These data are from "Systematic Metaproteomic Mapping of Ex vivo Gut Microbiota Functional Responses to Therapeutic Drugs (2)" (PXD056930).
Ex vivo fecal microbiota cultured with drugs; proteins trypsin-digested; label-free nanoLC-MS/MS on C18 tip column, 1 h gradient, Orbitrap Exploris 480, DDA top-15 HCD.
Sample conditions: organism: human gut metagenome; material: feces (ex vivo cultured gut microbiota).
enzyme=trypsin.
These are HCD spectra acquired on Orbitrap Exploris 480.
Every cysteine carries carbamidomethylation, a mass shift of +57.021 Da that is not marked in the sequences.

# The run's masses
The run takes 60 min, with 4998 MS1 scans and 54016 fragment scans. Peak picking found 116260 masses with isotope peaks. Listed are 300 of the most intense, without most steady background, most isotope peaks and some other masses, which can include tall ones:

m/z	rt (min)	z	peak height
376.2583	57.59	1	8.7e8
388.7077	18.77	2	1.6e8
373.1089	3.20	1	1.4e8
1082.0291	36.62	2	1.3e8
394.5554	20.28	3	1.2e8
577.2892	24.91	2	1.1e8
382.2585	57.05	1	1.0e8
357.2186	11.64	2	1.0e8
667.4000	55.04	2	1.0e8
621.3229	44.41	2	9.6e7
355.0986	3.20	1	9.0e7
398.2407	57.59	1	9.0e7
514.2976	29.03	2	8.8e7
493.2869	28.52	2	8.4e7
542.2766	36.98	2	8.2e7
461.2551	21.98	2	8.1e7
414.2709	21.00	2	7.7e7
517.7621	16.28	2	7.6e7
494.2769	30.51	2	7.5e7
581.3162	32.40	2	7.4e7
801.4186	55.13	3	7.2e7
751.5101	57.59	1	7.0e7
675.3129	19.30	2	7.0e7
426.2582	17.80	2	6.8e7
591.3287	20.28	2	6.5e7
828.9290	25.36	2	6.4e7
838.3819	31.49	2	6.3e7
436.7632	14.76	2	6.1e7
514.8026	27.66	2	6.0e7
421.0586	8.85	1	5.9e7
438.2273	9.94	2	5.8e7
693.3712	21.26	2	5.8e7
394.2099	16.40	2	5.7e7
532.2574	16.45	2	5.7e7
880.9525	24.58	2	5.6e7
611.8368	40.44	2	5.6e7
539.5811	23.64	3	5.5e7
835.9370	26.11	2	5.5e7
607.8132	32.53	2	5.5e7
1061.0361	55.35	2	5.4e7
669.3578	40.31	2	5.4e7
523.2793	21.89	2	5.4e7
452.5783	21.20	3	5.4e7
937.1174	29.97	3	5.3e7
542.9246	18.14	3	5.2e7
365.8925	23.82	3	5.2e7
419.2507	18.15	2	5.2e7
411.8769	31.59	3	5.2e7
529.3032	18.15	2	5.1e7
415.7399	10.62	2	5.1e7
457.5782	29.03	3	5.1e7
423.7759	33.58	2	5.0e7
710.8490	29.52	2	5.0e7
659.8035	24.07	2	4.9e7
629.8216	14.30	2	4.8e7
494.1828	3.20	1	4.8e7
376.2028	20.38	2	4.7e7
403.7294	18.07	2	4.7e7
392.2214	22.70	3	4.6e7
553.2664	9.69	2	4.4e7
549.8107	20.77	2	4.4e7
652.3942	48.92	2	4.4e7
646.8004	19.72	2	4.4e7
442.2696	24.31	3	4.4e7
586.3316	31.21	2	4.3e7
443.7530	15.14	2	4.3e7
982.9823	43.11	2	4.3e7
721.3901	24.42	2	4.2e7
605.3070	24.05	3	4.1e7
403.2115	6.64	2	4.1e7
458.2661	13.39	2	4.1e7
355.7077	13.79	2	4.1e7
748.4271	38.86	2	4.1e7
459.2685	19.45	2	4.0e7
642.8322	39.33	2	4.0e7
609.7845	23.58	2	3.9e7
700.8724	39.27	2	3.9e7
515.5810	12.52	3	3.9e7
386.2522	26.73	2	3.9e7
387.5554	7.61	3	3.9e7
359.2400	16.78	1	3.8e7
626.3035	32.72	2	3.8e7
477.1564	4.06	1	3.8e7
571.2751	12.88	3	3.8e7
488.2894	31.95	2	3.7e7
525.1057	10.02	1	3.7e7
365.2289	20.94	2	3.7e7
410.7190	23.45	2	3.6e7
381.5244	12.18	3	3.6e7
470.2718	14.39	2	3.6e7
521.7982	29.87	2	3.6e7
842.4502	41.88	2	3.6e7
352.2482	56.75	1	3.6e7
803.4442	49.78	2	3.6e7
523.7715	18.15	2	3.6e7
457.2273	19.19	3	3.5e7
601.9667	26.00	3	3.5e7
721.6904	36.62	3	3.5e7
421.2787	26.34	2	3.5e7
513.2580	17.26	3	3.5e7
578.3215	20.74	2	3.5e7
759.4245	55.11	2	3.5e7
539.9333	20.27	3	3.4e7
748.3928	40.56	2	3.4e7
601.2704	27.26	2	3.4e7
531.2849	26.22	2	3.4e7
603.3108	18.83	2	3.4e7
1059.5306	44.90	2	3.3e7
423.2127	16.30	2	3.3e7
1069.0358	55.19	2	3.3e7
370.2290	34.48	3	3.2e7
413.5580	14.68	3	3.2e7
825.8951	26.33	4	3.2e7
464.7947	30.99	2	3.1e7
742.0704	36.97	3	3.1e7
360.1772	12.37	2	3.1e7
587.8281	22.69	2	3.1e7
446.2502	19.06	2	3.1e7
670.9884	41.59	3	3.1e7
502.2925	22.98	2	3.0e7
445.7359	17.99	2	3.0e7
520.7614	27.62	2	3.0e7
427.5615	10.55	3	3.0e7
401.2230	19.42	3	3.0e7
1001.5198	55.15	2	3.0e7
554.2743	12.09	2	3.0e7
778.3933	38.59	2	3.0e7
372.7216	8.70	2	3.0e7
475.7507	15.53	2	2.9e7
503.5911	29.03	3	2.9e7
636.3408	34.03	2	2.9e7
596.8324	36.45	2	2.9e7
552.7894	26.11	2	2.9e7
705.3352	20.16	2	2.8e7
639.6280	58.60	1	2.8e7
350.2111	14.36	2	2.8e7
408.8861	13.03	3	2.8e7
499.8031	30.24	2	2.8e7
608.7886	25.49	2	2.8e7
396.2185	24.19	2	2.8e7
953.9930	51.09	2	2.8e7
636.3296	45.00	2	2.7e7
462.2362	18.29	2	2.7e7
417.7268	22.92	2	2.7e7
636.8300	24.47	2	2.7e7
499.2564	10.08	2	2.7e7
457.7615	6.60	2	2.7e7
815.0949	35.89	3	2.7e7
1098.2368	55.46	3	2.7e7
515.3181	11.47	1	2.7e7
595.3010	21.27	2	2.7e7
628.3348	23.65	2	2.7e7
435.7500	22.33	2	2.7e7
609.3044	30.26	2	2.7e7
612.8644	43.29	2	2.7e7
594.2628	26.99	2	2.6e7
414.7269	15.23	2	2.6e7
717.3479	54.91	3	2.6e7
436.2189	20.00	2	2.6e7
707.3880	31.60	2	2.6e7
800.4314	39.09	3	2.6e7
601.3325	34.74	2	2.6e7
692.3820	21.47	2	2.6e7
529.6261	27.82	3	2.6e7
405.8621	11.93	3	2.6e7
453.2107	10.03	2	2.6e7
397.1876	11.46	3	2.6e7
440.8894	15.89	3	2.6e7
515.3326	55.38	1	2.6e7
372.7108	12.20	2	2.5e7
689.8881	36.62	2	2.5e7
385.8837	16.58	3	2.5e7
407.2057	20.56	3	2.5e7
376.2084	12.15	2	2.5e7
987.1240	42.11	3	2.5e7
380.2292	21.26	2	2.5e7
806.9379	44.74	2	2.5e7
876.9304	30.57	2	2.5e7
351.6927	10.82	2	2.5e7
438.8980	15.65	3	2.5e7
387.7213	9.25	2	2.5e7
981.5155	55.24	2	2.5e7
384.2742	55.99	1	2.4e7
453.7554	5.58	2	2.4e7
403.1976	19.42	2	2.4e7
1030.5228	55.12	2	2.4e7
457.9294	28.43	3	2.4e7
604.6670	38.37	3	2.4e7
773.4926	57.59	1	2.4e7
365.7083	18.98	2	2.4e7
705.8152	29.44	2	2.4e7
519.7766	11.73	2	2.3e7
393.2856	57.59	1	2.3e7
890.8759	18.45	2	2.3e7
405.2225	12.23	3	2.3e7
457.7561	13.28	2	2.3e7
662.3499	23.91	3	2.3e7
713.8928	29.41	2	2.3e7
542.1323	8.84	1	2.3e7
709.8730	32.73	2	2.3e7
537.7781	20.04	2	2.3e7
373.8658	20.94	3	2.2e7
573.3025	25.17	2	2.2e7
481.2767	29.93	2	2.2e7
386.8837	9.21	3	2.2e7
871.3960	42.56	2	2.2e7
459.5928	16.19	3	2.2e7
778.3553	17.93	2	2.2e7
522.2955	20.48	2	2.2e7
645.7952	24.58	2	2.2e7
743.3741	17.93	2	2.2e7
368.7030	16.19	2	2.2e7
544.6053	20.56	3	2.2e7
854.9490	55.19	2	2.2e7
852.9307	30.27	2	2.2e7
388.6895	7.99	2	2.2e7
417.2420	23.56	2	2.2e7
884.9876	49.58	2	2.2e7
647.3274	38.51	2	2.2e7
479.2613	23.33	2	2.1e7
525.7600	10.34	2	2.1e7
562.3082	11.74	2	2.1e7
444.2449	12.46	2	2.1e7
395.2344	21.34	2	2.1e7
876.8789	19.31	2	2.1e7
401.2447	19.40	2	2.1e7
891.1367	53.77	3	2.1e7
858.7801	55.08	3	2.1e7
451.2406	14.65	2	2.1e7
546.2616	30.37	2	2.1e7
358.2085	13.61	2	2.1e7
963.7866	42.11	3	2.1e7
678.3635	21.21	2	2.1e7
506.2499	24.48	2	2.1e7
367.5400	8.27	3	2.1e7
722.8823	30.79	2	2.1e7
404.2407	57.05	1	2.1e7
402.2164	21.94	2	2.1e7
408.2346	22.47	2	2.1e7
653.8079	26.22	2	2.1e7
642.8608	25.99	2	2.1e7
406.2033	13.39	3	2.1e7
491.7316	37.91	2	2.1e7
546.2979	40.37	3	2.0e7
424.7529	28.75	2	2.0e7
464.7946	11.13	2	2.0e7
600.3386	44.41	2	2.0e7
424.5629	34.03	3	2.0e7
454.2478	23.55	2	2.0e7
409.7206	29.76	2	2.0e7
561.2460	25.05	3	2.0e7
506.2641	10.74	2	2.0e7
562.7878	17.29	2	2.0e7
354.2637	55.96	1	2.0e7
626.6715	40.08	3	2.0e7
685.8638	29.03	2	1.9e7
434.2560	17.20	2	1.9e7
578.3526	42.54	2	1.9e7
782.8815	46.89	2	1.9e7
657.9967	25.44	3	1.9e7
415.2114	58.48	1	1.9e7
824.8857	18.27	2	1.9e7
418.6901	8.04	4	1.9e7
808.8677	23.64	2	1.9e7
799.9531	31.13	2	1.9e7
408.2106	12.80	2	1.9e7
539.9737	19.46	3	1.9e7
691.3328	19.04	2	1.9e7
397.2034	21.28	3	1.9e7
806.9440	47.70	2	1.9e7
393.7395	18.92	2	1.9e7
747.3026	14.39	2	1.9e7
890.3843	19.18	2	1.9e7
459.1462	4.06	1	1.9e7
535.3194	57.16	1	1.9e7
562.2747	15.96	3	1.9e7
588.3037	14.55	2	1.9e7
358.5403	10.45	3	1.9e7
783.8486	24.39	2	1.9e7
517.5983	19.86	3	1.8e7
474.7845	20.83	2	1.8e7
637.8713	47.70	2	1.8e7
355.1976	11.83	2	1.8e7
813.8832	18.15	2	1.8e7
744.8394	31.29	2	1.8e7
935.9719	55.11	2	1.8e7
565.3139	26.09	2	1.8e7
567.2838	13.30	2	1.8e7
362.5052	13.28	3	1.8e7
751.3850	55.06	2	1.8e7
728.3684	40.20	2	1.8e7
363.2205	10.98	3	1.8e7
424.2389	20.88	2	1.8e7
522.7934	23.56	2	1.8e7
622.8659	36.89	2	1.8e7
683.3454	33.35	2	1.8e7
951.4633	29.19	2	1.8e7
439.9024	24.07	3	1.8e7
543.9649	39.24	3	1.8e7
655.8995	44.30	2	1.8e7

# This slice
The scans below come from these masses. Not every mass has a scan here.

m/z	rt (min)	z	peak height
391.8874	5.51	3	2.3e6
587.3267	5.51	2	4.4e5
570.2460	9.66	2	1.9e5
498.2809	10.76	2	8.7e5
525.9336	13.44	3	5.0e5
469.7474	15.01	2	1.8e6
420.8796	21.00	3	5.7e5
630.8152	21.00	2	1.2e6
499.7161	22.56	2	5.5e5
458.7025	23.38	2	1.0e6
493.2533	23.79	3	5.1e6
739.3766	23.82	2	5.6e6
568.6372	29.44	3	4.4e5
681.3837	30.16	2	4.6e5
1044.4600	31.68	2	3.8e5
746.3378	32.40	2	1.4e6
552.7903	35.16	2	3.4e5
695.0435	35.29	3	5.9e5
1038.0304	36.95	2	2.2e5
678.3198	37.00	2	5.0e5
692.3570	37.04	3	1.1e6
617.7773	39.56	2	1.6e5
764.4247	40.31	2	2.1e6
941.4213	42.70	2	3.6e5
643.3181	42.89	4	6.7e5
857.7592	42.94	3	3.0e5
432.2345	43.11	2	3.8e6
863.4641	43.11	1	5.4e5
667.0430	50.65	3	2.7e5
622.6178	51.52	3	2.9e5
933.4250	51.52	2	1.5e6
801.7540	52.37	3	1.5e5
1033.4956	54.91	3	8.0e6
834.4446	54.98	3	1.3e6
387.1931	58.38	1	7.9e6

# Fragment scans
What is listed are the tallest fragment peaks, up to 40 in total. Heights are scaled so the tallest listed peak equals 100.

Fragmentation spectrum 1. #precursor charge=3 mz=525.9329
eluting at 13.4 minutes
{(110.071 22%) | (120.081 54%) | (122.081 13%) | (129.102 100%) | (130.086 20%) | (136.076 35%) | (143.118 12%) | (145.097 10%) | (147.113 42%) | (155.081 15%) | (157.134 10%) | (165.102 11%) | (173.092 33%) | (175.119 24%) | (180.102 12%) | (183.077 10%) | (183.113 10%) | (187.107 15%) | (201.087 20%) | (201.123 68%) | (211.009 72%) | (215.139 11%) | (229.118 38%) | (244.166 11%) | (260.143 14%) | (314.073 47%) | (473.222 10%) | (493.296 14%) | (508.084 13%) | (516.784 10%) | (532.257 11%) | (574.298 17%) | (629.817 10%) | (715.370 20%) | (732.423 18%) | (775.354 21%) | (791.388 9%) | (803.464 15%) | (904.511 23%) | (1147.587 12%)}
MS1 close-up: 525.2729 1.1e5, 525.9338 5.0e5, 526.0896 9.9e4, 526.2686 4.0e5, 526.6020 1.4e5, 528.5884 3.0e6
Ions assigned: 175.119 y1 +R; 791.388 y6; 516.784 y8++ +LK; 1147.587 y9 +D; 574.298 y9++; 229.118 b2 +LD; 629.817 y10-H2O++; 201.123 a2; 120.081 immonium F
Interpretation: LDAEDLKGFEPWR [good, 90%]

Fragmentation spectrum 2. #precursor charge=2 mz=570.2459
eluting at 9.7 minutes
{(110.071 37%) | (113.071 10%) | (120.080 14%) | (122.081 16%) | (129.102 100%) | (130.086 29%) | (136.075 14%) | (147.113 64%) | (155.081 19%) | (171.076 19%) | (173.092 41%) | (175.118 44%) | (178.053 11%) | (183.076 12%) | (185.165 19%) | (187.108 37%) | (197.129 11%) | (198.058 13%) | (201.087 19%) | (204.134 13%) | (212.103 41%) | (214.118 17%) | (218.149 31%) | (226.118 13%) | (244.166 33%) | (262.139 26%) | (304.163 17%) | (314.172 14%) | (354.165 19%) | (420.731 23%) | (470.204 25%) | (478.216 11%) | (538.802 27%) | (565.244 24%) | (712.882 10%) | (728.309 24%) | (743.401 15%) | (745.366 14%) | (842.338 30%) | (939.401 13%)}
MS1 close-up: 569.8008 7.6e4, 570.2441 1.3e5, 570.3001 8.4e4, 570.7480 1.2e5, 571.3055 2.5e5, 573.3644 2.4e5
Ions assigned: 147.113 y1 +K; 262.139 y2 +D; 478.216 y4 +TD; 565.244 y5 +S; 728.309 y6 +Y; 842.338 y7 +N; 939.401 y8 +P; 470.204 y8++; 201.087 b2 +EA; 129.102 y1-H2O; 130.086 y1-NH3; 183.076 b2-H2O; 173.092 a2; 136.075 immonium Y
Interpretation: EAPNYSTDDK [firm, 99%]

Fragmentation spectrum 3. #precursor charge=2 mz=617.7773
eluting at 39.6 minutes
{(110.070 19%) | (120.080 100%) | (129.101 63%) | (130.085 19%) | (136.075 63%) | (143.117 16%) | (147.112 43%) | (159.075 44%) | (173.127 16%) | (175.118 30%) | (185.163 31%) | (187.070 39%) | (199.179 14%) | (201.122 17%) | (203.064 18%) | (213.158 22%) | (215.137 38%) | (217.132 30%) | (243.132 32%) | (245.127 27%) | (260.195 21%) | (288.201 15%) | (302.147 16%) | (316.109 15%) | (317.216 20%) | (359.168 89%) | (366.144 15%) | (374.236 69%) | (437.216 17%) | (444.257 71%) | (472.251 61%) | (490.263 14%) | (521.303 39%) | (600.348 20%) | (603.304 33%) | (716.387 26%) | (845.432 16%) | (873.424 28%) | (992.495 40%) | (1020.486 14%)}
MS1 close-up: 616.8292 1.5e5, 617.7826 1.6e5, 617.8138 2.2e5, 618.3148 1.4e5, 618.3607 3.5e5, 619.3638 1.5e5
Ions assigned: 147.112 y1 +K; 260.195 y2 +L; 187.070 b2 +DA; 316.109 b3 +E; 129.101 y1-H2O; 130.085 y1-NH3; 159.075 a2; 136.075 immonium Y
Interpretation: DAEYMAYMLK [tentative, 50%]

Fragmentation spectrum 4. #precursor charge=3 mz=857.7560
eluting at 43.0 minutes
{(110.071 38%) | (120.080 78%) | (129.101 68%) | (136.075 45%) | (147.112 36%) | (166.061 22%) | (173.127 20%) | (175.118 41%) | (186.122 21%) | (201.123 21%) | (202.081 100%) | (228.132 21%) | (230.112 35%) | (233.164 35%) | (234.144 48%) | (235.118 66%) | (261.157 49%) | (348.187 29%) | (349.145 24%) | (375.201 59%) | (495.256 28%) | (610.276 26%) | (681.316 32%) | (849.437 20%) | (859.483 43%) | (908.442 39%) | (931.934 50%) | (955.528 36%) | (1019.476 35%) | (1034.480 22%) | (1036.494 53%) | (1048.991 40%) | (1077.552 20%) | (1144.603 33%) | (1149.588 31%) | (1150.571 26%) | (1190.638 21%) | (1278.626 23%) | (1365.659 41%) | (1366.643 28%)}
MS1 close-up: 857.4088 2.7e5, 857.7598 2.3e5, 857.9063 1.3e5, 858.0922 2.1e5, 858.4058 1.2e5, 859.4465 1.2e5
Ions assigned: 147.112 y1 +K; 234.144 y2 +S; 931.934 y17++; 1048.991 y19++ +PH; 261.157 b2 +LF; 375.201 b3 +N; 129.101 y1-H2O; 233.164 a2; 348.187 SFL internal; 110.071 immonium H; 120.080 immonium F
Interpretation: LFNVPHPDEGEGSFLDRLTPDSK with an M+1 precursor [good, 90%]

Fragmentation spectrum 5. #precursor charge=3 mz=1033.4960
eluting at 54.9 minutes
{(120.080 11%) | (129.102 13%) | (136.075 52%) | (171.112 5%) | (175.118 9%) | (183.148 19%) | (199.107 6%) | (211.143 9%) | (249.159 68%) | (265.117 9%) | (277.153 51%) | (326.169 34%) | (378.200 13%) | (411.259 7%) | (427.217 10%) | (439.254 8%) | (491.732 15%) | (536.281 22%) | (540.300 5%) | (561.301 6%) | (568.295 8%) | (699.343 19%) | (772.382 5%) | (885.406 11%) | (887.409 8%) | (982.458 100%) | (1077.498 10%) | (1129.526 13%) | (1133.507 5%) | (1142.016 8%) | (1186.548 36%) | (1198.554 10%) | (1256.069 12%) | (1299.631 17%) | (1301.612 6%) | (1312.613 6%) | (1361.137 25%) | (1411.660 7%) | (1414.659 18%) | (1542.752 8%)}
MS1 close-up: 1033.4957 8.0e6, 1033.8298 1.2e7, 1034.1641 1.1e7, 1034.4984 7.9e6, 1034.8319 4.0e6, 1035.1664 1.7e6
Ions assigned: 175.118 y1 +R; 536.281 y4 +PYT; 699.343 y5 +Y; 885.406 y7 +GE; 982.458 y8 +P; 491.732 y8++; 1129.526 y9 +F; 1186.548 y10 +G; 1299.631 y11 +L; 1414.659 y12 +D; 1542.752 y13 +K; 1077.498 y18++; 1142.016 y19++ +E; 1198.554 y20++ +I; 1256.069 y21++ +D; 1312.613 y22++ +L; 1361.137 y23++ +P; 1411.660 y24++ +T; 277.153 b2 +LY; 378.200 b3 +T; 1133.507 y19-NH3++; 249.159 a2; 171.112 LG internal; 183.148 PL-CO internal; 199.107 TP internal; 211.143 PL internal; 265.117 YT internal; 326.169 PLD internal; 427.217 TPLD internal; 439.254 PLDI internal; 568.295 PLDIE internal; 120.080 immonium F; 136.075 immonium Y
Interpretation: LYTPLDIEGFDYEKDLGFPGEYPYTR [firm, 99%]

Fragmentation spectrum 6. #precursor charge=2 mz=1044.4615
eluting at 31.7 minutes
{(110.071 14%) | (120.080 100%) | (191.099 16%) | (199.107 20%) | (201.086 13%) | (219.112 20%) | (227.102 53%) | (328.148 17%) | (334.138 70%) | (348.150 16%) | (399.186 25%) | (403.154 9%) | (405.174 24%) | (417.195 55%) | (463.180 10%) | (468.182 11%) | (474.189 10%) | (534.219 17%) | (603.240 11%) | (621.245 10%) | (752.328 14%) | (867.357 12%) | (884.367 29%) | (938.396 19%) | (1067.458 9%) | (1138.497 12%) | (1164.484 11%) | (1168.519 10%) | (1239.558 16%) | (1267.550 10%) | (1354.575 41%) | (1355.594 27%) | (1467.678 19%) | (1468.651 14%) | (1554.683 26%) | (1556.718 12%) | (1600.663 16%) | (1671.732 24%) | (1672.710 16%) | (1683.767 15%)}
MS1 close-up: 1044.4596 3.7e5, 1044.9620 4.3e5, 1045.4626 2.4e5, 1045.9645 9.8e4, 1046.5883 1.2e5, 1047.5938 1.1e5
Ions assigned: 191.099 y2 +TA; 417.195 y4 +PE; 884.367 y9; 1168.519 y12 +NAV; 1239.558 y13 +A; 1354.575 y14 +D; 1467.678 y15 +I; 1554.683 y16 +S; 1683.767 y17 +E; 334.138 b3 +ADF; 405.174 b4 +A; 534.219 b5 +E; 621.245 b6 +S; 1600.663 b16; 1671.732 b17 +A; 399.186 y4-H2O; 603.240 b6-H2O; 1468.651 b15-NH3; 199.107 PE-CO internal; 201.086 AE internal; 219.112 FA internal; 227.102 PE internal; 328.148 PET internal; 348.150 FAE internal; 463.180 DFAE internal; 110.071 immonium H; 120.080 immonium F
Interpretation: ADFAESIDANAVHGSDAPETA [firm, 99%]

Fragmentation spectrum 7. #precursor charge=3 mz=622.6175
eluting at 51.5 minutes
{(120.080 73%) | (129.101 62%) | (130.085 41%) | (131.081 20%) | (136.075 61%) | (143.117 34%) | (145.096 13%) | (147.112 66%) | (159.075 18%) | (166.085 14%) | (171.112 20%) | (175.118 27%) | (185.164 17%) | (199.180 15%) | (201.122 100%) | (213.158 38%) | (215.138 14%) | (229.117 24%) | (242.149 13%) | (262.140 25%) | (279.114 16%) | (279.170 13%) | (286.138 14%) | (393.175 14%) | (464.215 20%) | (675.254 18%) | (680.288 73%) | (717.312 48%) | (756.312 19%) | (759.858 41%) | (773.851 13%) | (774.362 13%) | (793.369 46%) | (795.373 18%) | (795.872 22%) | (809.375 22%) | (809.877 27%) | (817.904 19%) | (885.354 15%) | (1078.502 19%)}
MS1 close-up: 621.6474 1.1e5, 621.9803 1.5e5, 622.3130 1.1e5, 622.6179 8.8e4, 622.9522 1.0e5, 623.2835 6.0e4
Ions assigned: 147.112 y1 +K; 262.140 y2 +D; 393.175 y3 +M; 464.215 y4 +A; 680.288 y6 +SE; 793.369 y7 +I; 1078.502 y10 +GDI; 159.075 b2 +SA; 675.254 b7; 129.101 y1-H2O; 130.085 y1-NH3; 131.081 a2; 286.138 IGD internal
Interpretation: SANSDAEIGDIISEAMDK [firm, 99%]

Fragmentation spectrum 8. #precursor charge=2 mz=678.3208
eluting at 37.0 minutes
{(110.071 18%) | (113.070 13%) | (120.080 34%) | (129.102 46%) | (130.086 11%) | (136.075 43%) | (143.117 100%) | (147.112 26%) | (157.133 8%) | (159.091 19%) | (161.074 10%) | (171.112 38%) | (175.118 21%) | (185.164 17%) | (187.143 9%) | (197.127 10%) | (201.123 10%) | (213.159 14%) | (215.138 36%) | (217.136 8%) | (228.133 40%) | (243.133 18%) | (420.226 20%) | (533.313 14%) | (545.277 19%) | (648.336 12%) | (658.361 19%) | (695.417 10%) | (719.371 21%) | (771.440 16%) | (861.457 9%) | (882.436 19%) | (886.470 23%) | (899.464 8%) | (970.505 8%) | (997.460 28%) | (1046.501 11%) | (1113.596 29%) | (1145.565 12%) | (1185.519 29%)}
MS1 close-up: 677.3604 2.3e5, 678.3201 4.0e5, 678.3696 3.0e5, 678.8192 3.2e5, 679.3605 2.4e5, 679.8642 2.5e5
Ions assigned: 147.112 y1 +K; 420.226 y3 +CL; 533.313 y4 +L; 648.336 y5 +D; 719.371 y6 +A; 882.436 y7 +Y; 997.460 y8 +D; 1185.519 y10 +GM; 171.112 b2 +AV; 228.133 b3 +G; 129.102 y1-H2O; 130.086 y1-NH3; 143.117 a2; 136.075 immonium Y
Interpretation: AVGMDYADLCLK [firm, 99%]

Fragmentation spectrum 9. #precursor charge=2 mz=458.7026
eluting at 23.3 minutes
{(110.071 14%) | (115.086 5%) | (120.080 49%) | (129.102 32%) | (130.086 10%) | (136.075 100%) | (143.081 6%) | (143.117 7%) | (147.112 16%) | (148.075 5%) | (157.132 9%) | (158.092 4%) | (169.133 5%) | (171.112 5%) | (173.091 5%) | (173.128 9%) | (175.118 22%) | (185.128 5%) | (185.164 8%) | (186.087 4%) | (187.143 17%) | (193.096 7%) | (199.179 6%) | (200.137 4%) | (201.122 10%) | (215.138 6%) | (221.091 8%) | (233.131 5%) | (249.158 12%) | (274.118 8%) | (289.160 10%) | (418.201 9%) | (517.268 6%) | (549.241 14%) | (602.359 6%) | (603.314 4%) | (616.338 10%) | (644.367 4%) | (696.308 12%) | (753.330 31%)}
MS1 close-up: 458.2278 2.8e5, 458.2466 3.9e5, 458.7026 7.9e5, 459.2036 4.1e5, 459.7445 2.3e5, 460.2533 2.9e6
Ions assigned: 175.118 y1 +R; 289.160 y2 +N; 418.201 y3 +E; 549.241 y4 +M; 696.308 y5 +F; 753.330 y6 +G; 221.091 b2 +YG; 158.092 y1-NH3; 193.096 a2; 120.080 immonium F; 136.075 immonium Y
Interpretation: YGFMENR [firm, 99%]

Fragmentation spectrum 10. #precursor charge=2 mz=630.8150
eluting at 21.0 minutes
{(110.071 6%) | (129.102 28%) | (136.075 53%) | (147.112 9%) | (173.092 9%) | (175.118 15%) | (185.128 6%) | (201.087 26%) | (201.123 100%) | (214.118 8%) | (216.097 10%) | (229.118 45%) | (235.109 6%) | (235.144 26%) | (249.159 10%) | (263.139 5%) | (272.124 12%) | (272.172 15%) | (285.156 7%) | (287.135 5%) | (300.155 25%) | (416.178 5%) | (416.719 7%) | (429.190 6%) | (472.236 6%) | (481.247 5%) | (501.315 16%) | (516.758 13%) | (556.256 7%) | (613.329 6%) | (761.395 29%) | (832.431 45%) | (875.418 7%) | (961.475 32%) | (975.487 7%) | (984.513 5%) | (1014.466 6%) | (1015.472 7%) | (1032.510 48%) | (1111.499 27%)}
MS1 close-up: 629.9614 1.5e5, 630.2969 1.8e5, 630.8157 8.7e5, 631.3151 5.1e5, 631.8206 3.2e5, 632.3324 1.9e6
Ions assigned: 175.118 y1 +R; 272.172 y2 +P; 501.315 y4 +TK; 761.395 y6 +ME; 832.431 y7 +A; 416.719 y7++; 961.475 y8 +E; 1032.510 y9 +A; 516.758 y9++; 229.118 b2 +DI; 300.155 b3 +A; 613.329 y5-NH3; 472.236 y8-H2O++; 201.123 a2; 173.092 AE-CO internal; 185.128 IA internal; 201.087 AE internal; 272.124 AEA internal
Interpretation: DIAEAMETKPR [firm, 99%]

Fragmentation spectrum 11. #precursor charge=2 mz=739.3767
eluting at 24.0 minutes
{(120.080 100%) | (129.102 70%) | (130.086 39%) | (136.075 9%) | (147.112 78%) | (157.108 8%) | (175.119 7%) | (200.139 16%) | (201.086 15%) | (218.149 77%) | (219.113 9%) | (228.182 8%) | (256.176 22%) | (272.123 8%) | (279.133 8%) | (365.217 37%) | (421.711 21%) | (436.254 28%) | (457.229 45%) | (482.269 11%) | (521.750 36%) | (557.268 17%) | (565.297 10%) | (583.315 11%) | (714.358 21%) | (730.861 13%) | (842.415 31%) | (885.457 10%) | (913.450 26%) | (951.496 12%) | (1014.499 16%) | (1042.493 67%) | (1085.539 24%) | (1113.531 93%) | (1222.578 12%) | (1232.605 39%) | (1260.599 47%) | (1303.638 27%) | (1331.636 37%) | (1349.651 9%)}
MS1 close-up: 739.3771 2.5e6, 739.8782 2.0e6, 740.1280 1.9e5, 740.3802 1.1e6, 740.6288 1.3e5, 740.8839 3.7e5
Ions assigned: 147.112 y1 +K; 218.149 y2 +A; 365.217 y3 +F; 436.254 y4 +A; 565.297 y5 +E; 1222.578 y11; 256.176 b2 +RV; 482.269 b4 +PE; 583.315 b5 +T; 714.358 b6 +M; 842.415 b7 +Q; 421.711 b7++; 913.450 b8 +A; 457.229 b8++; 1042.493 b9 +E; 521.750 b9++; 1113.531 b10 +A; 557.268 b10++; 1260.599 b11 +F; 1331.636 b12 +A; 129.102 y1-H2O; 130.086 y1-NH3; 200.139 y2-H2O; 1303.638 y12-H2O; 228.182 a2; 885.457 a8; 1014.499 a9; 1085.539 a10; 1232.605 a11; 730.861 precursor-NH3++; 201.086 AE internal; 219.113 AF internal; 272.123 AEA internal; 120.080 immonium F
Interpretation: RVPETMQAEAFAK [firm, 99%]

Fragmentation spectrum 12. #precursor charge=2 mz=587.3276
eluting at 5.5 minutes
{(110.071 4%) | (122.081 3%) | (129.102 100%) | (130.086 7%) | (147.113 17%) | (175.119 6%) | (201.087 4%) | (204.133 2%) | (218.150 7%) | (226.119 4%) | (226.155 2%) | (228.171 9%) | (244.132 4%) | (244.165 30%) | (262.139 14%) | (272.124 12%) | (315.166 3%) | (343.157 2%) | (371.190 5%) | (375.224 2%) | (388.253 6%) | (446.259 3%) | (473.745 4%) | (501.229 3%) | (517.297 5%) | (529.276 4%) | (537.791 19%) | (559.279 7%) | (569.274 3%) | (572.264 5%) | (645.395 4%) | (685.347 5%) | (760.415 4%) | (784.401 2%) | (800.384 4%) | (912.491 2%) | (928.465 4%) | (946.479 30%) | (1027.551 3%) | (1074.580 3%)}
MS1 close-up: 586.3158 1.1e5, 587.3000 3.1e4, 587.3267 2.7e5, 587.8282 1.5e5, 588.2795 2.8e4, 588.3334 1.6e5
Ions assigned: 147.113 y1 +K; 262.139 y2 +D; 375.224 y3 +I; 446.259 y4 +A; 517.297 y5 +A; 645.395 y6 +K; 760.415 y7 +D; 946.479 y9 +GE; 473.745 y9++; 1074.580 y10 +K; 537.791 y10++; 228.171 b2 +VK; 1027.551 b10; 129.102 y1-H2O; 130.086 y1-NH3; 244.132 y2-H2O; 928.465 y9-H2O; 529.276 y10-NH3++; 315.166 KGE internal; 371.190 AAID internal
Interpretation: VKGEDKAAIDK [firm, 99%]

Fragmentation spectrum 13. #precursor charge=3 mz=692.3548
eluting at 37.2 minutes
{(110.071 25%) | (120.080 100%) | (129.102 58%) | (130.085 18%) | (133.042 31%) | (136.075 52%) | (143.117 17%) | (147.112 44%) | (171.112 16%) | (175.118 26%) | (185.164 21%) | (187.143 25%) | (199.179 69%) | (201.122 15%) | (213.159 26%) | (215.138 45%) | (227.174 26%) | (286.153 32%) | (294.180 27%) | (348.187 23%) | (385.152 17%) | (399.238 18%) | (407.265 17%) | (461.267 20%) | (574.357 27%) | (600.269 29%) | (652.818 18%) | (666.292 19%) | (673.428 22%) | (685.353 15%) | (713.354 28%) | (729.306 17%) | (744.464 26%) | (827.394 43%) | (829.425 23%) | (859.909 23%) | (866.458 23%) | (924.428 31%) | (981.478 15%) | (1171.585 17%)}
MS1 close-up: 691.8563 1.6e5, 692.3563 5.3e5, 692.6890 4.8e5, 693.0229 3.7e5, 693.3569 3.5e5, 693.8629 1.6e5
Ions assigned: 147.112 y1 +K; 348.187 y3 +NS; 461.267 y4 +L; 574.357 y5 +L; 673.428 y6 +V; 744.464 y7 +A; 600.269 b6; 713.354 b7 +I; 827.394 b8 +N; 666.292 b13++; 129.102 y1-H2O; 130.085 y1-NH3; 399.238 y8-H2O++; 120.080 immonium F
Interpretation: RPDGSSINFDGNAAVLLNSK [good, 90%]

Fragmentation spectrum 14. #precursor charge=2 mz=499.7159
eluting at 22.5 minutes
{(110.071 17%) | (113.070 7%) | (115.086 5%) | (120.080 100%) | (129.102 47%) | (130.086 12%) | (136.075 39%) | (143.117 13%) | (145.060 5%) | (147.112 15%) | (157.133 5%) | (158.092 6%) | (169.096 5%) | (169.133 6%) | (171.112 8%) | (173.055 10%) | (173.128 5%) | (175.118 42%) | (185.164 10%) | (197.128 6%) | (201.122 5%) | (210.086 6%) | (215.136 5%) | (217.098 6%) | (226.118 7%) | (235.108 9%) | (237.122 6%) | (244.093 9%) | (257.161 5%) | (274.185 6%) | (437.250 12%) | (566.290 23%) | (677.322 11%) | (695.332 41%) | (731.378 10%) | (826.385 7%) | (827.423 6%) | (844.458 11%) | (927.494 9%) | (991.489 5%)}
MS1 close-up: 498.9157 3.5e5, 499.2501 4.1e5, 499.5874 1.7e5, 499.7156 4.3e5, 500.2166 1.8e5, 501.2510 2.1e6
Ions assigned: 175.118 y1 +R; 566.290 y4 +DYI; 695.332 y5 +E; 826.385 y6 +M; 173.055 b2 +DG; 158.092 y1-NH3; 677.322 y5-H2O; 145.060 a2; 136.075 immonium Y
Interpretation: DGMEDYIR [fair, 80%]

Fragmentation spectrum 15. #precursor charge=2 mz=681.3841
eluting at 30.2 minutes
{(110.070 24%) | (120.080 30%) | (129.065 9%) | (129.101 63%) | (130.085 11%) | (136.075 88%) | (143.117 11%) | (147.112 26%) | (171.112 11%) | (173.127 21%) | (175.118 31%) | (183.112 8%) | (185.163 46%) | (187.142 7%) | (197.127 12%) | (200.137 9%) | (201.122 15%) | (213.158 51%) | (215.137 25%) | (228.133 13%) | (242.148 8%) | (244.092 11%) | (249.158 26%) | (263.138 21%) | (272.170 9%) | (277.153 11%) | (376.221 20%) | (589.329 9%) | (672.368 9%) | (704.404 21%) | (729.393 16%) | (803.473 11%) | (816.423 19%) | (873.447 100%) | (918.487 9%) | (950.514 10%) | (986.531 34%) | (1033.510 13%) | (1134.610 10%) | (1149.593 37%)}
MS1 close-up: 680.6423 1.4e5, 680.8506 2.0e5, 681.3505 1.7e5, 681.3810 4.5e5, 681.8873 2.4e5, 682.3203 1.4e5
Ions assigned: 175.118 y1 +R; 672.368 y7; 729.393 y8 +G; 816.423 y9 +S; 873.447 y10 +G; 986.531 y11 +L; 1149.593 y12 +Y; 213.158 b2 +IV; 376.221 b3 +Y; 185.163 a2; 129.065 GA internal; 143.117 LG-CO internal; 171.112 LG internal; 228.133 GGL internal; 242.148 LQ internal; 249.158 YL-CO internal; 263.138 VY internal; 277.153 YL internal; 136.075 immonium Y
Interpretation: IVYLGSGGLQGAAR [firm, 99%]

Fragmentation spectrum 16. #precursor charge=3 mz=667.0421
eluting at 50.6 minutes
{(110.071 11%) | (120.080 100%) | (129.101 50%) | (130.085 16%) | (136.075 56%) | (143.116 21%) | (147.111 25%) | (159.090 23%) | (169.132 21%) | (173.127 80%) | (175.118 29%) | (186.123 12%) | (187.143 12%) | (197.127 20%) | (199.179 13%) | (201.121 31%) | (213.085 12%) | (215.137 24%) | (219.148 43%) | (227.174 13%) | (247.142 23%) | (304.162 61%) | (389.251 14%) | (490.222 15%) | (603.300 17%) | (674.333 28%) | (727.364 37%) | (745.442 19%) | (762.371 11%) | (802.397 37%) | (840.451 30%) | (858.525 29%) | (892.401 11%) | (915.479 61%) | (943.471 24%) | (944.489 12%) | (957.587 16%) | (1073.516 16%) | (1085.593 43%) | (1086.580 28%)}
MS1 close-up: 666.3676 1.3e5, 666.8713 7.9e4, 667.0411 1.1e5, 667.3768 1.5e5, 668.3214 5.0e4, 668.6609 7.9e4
Ions assigned: 147.111 y1 +K; 745.442 y7; 858.525 y8 +L; 957.587 y9 +V; 201.121 b2 +SL; 129.101 y1-H2O; 130.085 y1-NH3; 173.127 a2
Interpretation: SLGSNNKQNVVLATIEALK [good, 90%]

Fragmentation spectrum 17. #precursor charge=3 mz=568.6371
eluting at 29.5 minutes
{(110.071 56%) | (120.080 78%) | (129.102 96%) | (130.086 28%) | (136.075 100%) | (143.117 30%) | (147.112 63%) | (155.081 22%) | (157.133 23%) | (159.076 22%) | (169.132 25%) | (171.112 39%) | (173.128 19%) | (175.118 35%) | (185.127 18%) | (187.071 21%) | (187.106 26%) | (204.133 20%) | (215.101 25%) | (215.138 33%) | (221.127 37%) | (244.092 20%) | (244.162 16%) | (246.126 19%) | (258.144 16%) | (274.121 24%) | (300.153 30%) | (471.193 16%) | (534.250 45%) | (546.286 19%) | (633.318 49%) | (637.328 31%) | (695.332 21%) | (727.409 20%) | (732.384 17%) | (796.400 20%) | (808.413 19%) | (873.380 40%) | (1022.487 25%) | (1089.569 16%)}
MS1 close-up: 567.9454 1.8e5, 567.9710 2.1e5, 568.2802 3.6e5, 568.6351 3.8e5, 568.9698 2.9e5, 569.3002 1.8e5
Ions assigned: 147.112 y1 +K; 1089.569 y10; 171.112 b2 +LG; 300.153 b3 +E; 129.102 y1-H2O; 130.086 y1-NH3; 258.144 y2-H2O; 637.328 y12-H2O++; 143.117 a2
Interpretation: LGELAMADKESIVAEK [good, 90%]

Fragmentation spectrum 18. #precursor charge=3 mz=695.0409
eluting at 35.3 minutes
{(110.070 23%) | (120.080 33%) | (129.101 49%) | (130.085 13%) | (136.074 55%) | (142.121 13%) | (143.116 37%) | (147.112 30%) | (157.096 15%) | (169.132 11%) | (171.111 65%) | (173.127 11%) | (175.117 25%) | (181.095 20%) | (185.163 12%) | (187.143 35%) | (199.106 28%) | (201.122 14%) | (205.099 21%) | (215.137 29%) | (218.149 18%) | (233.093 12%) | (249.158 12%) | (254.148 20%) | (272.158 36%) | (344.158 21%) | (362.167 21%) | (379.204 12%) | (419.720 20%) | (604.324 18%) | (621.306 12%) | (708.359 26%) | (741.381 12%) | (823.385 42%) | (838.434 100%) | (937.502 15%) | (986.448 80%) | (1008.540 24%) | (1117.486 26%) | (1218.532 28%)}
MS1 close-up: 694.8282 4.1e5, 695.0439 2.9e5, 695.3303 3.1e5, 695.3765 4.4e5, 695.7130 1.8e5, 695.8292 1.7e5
Ions assigned: 147.112 y1 +K; 218.149 y2 +A; 604.324 y6; 741.381 y7 +H; 838.434 y8 +P; 419.720 y8++; 937.502 y9 +V; 1008.540 y10 +A; 215.137 b2 +LT; 129.101 y1-H2O; 130.085 y1-NH3; 201.122 y2-NH3; 187.143 a2; 344.158 PTY-H2O internal; 362.167 PTY internal; 110.070 immonium H; 136.074 immonium Y
Interpretation: LTPTYLGESIAVPHGTVEAK [good, 90%]
Probably co-isolated: VATMYDSELGFR, charge 2, m/z 694.83; its peaks: 171.111 b2; 175.117 y1; 272.158 b3; 379.204 y3; 708.359 y6; 823.385 y7; 986.448 y8; 1117.486 y9; 1218.532 y10

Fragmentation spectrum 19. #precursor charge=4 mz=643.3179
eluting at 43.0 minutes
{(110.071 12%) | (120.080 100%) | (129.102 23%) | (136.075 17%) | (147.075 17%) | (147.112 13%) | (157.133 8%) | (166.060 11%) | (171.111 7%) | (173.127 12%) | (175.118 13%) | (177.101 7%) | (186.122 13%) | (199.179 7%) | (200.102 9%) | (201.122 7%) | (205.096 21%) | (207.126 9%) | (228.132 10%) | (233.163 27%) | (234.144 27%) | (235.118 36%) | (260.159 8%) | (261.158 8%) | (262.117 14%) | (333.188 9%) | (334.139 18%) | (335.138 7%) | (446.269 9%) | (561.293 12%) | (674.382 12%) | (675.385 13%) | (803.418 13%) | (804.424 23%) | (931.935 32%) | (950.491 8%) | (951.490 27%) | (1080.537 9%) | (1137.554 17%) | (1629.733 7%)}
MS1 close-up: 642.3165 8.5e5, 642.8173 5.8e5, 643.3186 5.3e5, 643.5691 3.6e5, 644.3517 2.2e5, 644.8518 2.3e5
Ions assigned: 147.112 y1 +K; 234.144 y2 +S; 931.935 y17++; 261.158 b2 +LF; 129.102 y1-H2O; 233.163 a2; 110.071 immonium H; 120.080 immonium F
Interpretation: LFNVPHPDEGEGSFLDRLTPDSK [tentative, 60%]
Probably co-isolated: FGEFELDLGTR, charge 2, m/z 642.32; its peaks: 175.118 y1; 205.096 b2; 333.188 y3; 334.139 b3; 446.269 y4; 674.382 y6; 950.491 y8

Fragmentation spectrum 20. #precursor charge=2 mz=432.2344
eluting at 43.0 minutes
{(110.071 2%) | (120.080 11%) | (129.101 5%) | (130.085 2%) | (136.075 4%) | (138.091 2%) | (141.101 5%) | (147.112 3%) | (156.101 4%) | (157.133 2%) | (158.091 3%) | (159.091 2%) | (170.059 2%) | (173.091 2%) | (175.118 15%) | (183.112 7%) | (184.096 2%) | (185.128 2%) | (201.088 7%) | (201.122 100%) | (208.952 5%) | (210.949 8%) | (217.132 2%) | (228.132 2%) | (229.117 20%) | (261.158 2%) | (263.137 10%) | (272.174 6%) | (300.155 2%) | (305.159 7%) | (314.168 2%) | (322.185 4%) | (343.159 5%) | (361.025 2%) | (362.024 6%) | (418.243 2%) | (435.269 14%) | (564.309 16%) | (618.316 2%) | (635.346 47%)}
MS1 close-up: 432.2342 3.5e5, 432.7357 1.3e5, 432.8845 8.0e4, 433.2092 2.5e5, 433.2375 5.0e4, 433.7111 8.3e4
Ions assigned: 175.118 y1 +R; 322.185 y2 +F; 435.269 y3 +L; 564.309 y4 +E; 635.346 y5 +A; 229.117 b2 +DL; 300.155 b3 +A; 158.091 y1-NH3; 305.159 y2-NH3; 418.243 y3-NH3; 618.316 y5-NH3; 201.122 a2; 157.133 LA-CO internal; 185.128 LA internal; 261.158 LF internal; 314.168 LAE internal; 120.080 immonium F
Interpretation: DLAELFR [good, 85%]

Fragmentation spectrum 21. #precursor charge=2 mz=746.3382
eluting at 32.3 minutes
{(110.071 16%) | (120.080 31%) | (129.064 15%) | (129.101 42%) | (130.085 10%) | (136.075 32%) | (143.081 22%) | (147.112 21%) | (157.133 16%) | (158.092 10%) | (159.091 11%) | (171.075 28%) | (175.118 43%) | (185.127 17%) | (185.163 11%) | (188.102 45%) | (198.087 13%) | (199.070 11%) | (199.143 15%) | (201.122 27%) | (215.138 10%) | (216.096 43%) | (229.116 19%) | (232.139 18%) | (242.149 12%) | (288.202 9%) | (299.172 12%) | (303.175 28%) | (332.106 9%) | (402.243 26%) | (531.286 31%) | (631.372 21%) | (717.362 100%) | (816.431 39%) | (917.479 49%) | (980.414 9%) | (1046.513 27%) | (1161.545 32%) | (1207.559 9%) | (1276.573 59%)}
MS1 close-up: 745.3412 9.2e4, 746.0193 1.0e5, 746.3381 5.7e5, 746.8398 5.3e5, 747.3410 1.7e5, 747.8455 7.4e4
Ions assigned: 175.118 y1 +R; 232.139 y2 +G; 303.175 y3 +A; 402.243 y4 +V; 531.286 y5 +E; 717.362 y6 +W; 816.431 y7 +V; 917.479 y8 +T; 1046.513 y9 +E; 1161.545 y10 +D; 1276.573 y11 +D; 216.096 b2 +NT; 158.092 y1-NH3; 198.087 b2-H2O; 199.070 b2-NH3; 188.102 a2; 129.064 AG internal; 201.122 TV internal; 229.116 EV internal; 332.106 TDD internal; 159.091 immonium W
Interpretation: NTDDETVWEVAGR [firm, 99%]

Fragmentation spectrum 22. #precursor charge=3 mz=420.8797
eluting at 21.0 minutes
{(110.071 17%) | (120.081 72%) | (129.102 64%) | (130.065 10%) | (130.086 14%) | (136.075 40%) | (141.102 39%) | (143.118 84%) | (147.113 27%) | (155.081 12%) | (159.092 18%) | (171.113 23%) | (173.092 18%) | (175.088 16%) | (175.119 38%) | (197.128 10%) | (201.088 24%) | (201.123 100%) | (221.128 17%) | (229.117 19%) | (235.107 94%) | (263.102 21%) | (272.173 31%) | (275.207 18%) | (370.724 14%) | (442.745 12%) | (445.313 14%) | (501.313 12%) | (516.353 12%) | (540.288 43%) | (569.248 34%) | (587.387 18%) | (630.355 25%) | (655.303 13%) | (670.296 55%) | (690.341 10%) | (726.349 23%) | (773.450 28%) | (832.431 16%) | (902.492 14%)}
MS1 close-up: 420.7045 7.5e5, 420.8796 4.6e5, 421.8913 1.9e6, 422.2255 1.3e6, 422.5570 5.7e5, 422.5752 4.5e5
The same neutral mass as scan 10, in a different charge state and at about the same time. Recurring here: scan 10's b2, y1, y2, y4 and y7.
Ions assigned: 175.119 y1 +R; 272.173 y2 +P; 501.313 y4 +TK; 630.355 y5 +E; 832.431 y7 +AM; 229.117 b2 +DI; 201.123 a2
Interpretation: DIAEAMETKPR [firm, 99%]

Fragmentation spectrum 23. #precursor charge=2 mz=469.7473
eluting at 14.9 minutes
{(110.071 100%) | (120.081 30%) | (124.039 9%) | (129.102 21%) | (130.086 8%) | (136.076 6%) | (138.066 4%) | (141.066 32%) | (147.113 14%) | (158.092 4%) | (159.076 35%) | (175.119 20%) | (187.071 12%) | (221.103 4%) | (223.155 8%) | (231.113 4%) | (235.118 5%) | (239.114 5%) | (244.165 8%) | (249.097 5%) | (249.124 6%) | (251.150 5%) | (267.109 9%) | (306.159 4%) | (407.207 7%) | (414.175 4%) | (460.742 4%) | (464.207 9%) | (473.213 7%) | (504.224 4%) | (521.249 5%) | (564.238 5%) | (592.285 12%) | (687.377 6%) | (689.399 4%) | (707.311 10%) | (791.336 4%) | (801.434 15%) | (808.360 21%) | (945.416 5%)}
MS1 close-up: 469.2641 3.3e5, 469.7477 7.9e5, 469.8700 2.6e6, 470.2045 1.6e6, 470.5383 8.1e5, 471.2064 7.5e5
Ions assigned: 147.113 y1 +K; 801.434 y7; 235.118 b2 +HP; 129.102 y1-H2O; 130.086 y1-NH3; 460.742 precursor-H2O++; 110.071 immonium H
Interpretation: HPNICGIK [good, 90%]
Probably co-isolated: GEFEHTDANTMR, charge 3, m/z 469.87; its peaks: 175.119 y1; 187.071 b2; 306.159 y2; 407.207 y3; 521.249 y4; 592.285 y5; 707.311 y6; 808.360 y7; 945.416 y8

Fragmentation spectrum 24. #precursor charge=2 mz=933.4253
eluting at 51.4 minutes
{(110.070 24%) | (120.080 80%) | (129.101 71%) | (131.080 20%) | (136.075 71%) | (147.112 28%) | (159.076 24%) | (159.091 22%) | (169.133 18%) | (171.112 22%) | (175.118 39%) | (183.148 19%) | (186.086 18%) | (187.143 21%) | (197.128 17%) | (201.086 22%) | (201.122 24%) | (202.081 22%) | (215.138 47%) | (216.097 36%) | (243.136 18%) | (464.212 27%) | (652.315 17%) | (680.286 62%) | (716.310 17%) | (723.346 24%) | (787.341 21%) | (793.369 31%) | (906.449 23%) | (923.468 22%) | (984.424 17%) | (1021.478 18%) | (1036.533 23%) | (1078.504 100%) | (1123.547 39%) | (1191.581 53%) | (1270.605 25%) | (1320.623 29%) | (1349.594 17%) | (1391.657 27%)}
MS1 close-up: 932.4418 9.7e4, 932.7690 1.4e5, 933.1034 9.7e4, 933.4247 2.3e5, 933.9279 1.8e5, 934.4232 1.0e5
The same neutral mass as scan 7, at another charge and at about the same time. The peaks in common include scan 7's b2, y1, y4, y6, y7 and y10.
Ions assigned: 147.112 y1 +K; 464.212 y4 +AMD; 680.286 y6 +SE; 793.369 y7 +I; 906.449 y8 +I; 1021.478 y9 +D; 1078.504 y10 +G; 1191.581 y11 +I; 1320.623 y12 +E; 1391.657 y13 +A; 159.076 b2 +SA; 129.101 y1-H2O; 131.080 a2
Interpretation: SANSDAEIGDIISEAMDK [firm, 99%]

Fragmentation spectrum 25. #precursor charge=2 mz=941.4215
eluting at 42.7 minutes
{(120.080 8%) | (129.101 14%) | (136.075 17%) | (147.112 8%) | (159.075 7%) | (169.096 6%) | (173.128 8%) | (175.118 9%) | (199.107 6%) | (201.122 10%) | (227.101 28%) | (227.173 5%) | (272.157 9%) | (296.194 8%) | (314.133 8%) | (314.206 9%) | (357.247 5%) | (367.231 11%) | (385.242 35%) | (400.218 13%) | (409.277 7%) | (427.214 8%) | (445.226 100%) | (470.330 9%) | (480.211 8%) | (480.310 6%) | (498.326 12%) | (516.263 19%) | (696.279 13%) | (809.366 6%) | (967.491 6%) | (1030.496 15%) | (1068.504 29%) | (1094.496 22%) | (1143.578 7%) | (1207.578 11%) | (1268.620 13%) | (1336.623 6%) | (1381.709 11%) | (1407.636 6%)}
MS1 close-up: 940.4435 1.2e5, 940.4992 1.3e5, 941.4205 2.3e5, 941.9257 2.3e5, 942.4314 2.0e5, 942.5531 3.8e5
Against scan 24, the neutral mass is about 15.99 Da heavier. Recurring here: that scan's b2 and y1. Shifted by that mass: scan 24's y4 to 480.211, y6 to 696.279, y7 to 809.366, y10 to 1094.496, y11 to 1207.578.
Ions assigned: 147.112 y1 +K; 480.211 y4 +AM[Oxidation]D; 696.279 y6 +SE; 809.366 y7 +I; 1094.496 y10 +GDI; 1207.578 y11 +I; 1336.623 y12 +E; 159.075 b2 +SA; 129.101 y1-H2O; 1030.496 y10-CH4SO; 1143.578 y11-CH4SO
Interpretation: SANSDAEIGDIISEAM[Oxidation]DK [good, 90%]

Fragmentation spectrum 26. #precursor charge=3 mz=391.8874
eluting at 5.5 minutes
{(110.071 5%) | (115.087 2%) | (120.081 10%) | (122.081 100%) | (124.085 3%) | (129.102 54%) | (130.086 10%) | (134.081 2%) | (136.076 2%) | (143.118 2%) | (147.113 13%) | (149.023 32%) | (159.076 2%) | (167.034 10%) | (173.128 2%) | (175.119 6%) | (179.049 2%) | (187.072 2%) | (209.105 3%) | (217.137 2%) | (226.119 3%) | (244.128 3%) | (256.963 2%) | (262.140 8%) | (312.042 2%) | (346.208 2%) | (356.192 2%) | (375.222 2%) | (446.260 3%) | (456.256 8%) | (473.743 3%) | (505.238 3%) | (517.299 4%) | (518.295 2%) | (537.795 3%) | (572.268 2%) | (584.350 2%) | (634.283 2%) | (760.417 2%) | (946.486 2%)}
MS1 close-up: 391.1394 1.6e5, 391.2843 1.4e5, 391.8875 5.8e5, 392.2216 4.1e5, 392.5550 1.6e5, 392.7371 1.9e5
Same neutral mass as scan 12, in a different charge state and at about the same time. Recurring here: scan 12's y2, y3, y4, y5, y7, y9, y9++ and y10++.
Ions assigned: 147.113 y1 +K; 262.140 y2 +D; 375.222 y3 +I; 446.260 y4 +A; 517.299 y5 +A; 760.417 y7 +DK; 946.486 y9 +GE; 473.743 y9++; 537.795 y10++ +K; 129.102 y1-H2O; 130.086 y1-NH3; 244.128 y2-H2O; 356.192 b7-NH3++
Interpretation: VKGEDKAAIDK [firm, 99%]

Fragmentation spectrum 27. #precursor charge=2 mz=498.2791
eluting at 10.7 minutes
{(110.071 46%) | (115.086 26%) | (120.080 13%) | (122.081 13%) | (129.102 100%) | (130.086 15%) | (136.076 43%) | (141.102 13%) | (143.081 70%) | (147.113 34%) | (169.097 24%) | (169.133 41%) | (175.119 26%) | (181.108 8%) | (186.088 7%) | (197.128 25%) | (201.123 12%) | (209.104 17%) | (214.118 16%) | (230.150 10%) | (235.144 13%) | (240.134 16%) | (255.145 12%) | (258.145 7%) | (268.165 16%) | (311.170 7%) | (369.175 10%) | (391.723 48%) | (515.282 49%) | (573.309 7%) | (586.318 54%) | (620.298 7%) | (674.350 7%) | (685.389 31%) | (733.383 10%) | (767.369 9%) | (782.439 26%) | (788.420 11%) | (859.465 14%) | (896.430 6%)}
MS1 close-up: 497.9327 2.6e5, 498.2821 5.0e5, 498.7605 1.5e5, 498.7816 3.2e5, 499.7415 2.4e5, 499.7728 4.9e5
Ions assigned: 147.113 y1 +K; 515.282 y5; 258.145 y5++; 586.318 y6 +A; 685.389 y7 +V; 782.439 y8 +P; 391.723 y8++; 143.081 b2 +AA; 214.118 b3 +A; 311.170 b4 +P; 129.102 y1-H2O; 130.086 y1-NH3; 115.086 a2; 141.102 AP-CO internal; 169.097 AP internal; 169.133 PV-CO internal; 197.128 PV internal; 240.134 AAP internal; 268.165 APV internal; 369.175 PAAE internal
Interpretation: AAAPVAPAAEK [firm, 99%]

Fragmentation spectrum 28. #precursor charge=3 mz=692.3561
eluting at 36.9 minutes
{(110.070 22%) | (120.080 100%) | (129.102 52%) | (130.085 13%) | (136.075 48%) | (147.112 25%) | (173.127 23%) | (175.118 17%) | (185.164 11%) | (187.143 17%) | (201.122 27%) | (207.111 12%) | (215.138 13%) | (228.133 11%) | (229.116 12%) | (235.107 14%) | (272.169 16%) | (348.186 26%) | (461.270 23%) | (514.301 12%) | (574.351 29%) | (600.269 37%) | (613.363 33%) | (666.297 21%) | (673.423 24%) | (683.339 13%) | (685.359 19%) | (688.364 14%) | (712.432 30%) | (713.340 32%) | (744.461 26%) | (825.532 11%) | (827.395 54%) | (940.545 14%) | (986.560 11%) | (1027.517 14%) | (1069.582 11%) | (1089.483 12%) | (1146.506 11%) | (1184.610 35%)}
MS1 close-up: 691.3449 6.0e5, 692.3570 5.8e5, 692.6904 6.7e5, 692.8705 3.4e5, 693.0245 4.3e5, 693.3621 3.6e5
Same precursor as scan 13 and at about the same time. The peaks in common include scan 13's b8, b13++, y1, y3, y4, y5, y6 and y7.
Ions assigned: 147.112 y1 +K; 348.186 y3 +NS; 461.270 y4 +L; 574.351 y5 +L; 673.423 y6 +V; 744.461 y7 +A; 986.560 y10 +GNA; 600.269 b6; 827.395 b8 +IN; 1089.483 b10 +FD; 1146.506 b11 +G; 666.297 b13++ +NA; 129.102 y1-H2O; 130.085 y1-NH3; 228.133 IN internal; 120.080 immonium F
Interpretation: RPDGSSINFDGNAAVLLNSK [firm, 99%]
Probably co-isolated: VTDEDLVVEIPR, charge 2, m/z 692.87; its peaks: 175.118 y1; 201.122 b2; 272.169 y2; 613.363 y5; 712.432 y6; 940.545 y8; 1069.582 y9; 1184.610 y10

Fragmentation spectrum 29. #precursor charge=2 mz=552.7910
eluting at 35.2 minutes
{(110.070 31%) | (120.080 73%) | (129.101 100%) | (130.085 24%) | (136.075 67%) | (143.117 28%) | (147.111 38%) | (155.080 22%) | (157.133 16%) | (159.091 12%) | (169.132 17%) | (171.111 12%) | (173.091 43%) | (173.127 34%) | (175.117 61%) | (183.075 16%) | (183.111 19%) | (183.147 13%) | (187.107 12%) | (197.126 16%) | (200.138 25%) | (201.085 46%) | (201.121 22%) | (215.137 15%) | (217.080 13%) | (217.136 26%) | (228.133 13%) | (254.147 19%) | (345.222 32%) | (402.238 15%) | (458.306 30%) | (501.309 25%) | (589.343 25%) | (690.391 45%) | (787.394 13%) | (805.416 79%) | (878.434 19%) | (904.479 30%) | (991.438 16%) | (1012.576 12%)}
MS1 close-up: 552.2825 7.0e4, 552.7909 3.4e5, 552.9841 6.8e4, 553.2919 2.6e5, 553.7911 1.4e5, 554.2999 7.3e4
Ions assigned: 175.117 y1 +R; 345.222 y3 +GL; 458.306 y4 +L; 589.343 y5 +M; 690.391 y6 +T; 805.416 y7 +D; 904.479 y8 +V; 201.085 b2 +EA; 183.075 b2-H2O; 173.091 a2
Interpretation: EAVDTMLGLR [firm, 99%]

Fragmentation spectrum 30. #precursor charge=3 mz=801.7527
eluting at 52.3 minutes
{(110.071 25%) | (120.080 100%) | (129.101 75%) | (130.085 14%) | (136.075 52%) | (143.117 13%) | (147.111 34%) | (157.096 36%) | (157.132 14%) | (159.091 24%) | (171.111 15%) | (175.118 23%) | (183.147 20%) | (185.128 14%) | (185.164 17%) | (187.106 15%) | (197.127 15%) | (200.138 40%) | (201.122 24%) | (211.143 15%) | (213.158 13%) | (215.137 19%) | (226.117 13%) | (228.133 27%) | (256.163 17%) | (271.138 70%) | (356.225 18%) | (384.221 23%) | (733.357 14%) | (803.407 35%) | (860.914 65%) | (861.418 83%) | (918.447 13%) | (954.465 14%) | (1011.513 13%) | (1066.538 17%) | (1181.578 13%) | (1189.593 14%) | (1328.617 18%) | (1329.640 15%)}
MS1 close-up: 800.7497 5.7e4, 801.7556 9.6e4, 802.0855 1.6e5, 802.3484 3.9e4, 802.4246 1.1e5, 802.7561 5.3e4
Ions assigned: 147.111 y1 +K; 1066.538 y10; 1181.578 y11 +D; 733.357 y13++ +HF; 860.914 y16++ +PGT; 157.096 b2 +GV; 271.138 b3 +N; 384.221 b4 +L; 130.085 y1-NH3; 129.101 a2; 356.225 a4; 143.117 GI-CO internal; 171.111 GI internal; 187.106 SV internal; 197.127 VP internal; 200.138 NL-CO internal; 201.122 IS internal; 228.133 NL internal; 110.071 immonium H; 120.080 immonium F; 136.075 immonium Y; 861.418 y16++ isotope
Interpretation: GVNLISVPGTHFDLDYFGGPGIK [good, 90%]

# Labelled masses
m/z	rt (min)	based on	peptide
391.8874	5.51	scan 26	VKGEDKAAIDK
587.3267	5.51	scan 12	VKGEDKAAIDK
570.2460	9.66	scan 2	EAPNYSTDDK
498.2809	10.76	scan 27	AAAPVAPAAEK
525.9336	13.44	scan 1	LDAEDLKGFEPWR
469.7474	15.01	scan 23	HPNICGIK
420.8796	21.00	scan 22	DIAEAMETKPR
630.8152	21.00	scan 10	DIAEAMETKPR
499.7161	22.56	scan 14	DGMEDYIR (uncertain)
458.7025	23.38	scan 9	YGFMENR
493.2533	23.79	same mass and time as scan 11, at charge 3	RVPETMQAEAFAK
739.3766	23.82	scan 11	RVPETMQAEAFAK
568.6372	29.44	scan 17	LGELAMADKESIVAEK
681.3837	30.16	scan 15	IVYLGSGGLQGAAR
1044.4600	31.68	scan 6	ADFAESIDANAVHGSDAPETA
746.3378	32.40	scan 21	NTDDETVWEVAGR
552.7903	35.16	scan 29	EAVDTMLGLR
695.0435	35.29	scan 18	LTPTYLGESIAVPHGTVEAK
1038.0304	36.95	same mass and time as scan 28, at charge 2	RPDGSSINFDGNAAVLLNSK
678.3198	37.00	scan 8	AVGMDYADLCLK
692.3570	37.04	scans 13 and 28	RPDGSSINFDGNAAVLLNSK
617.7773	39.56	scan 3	DAEYMAYMLK (only a guess)
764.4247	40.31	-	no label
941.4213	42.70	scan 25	SANSDAEIGDIISEAM[Oxidation]DK
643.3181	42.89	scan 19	LFNVPHPDEGEGSFLDRLTPDSK (uncertain)
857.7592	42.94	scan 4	LFNVPHPDEGEGSFLDRLTPDSK with an M+1 precursor
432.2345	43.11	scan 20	DLAELFR
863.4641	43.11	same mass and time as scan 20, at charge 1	DLAELFR
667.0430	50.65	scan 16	SLGSNNKQNVVLATIEALK
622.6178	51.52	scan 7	SANSDAEIGDIISEAMDK
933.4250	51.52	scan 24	SANSDAEIGDIISEAMDK
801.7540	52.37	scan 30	GVNLISVPGTHFDLDYFGGPGIK
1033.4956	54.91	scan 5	LYTPLDIEGFDYEKDLGFPGEYPYTR
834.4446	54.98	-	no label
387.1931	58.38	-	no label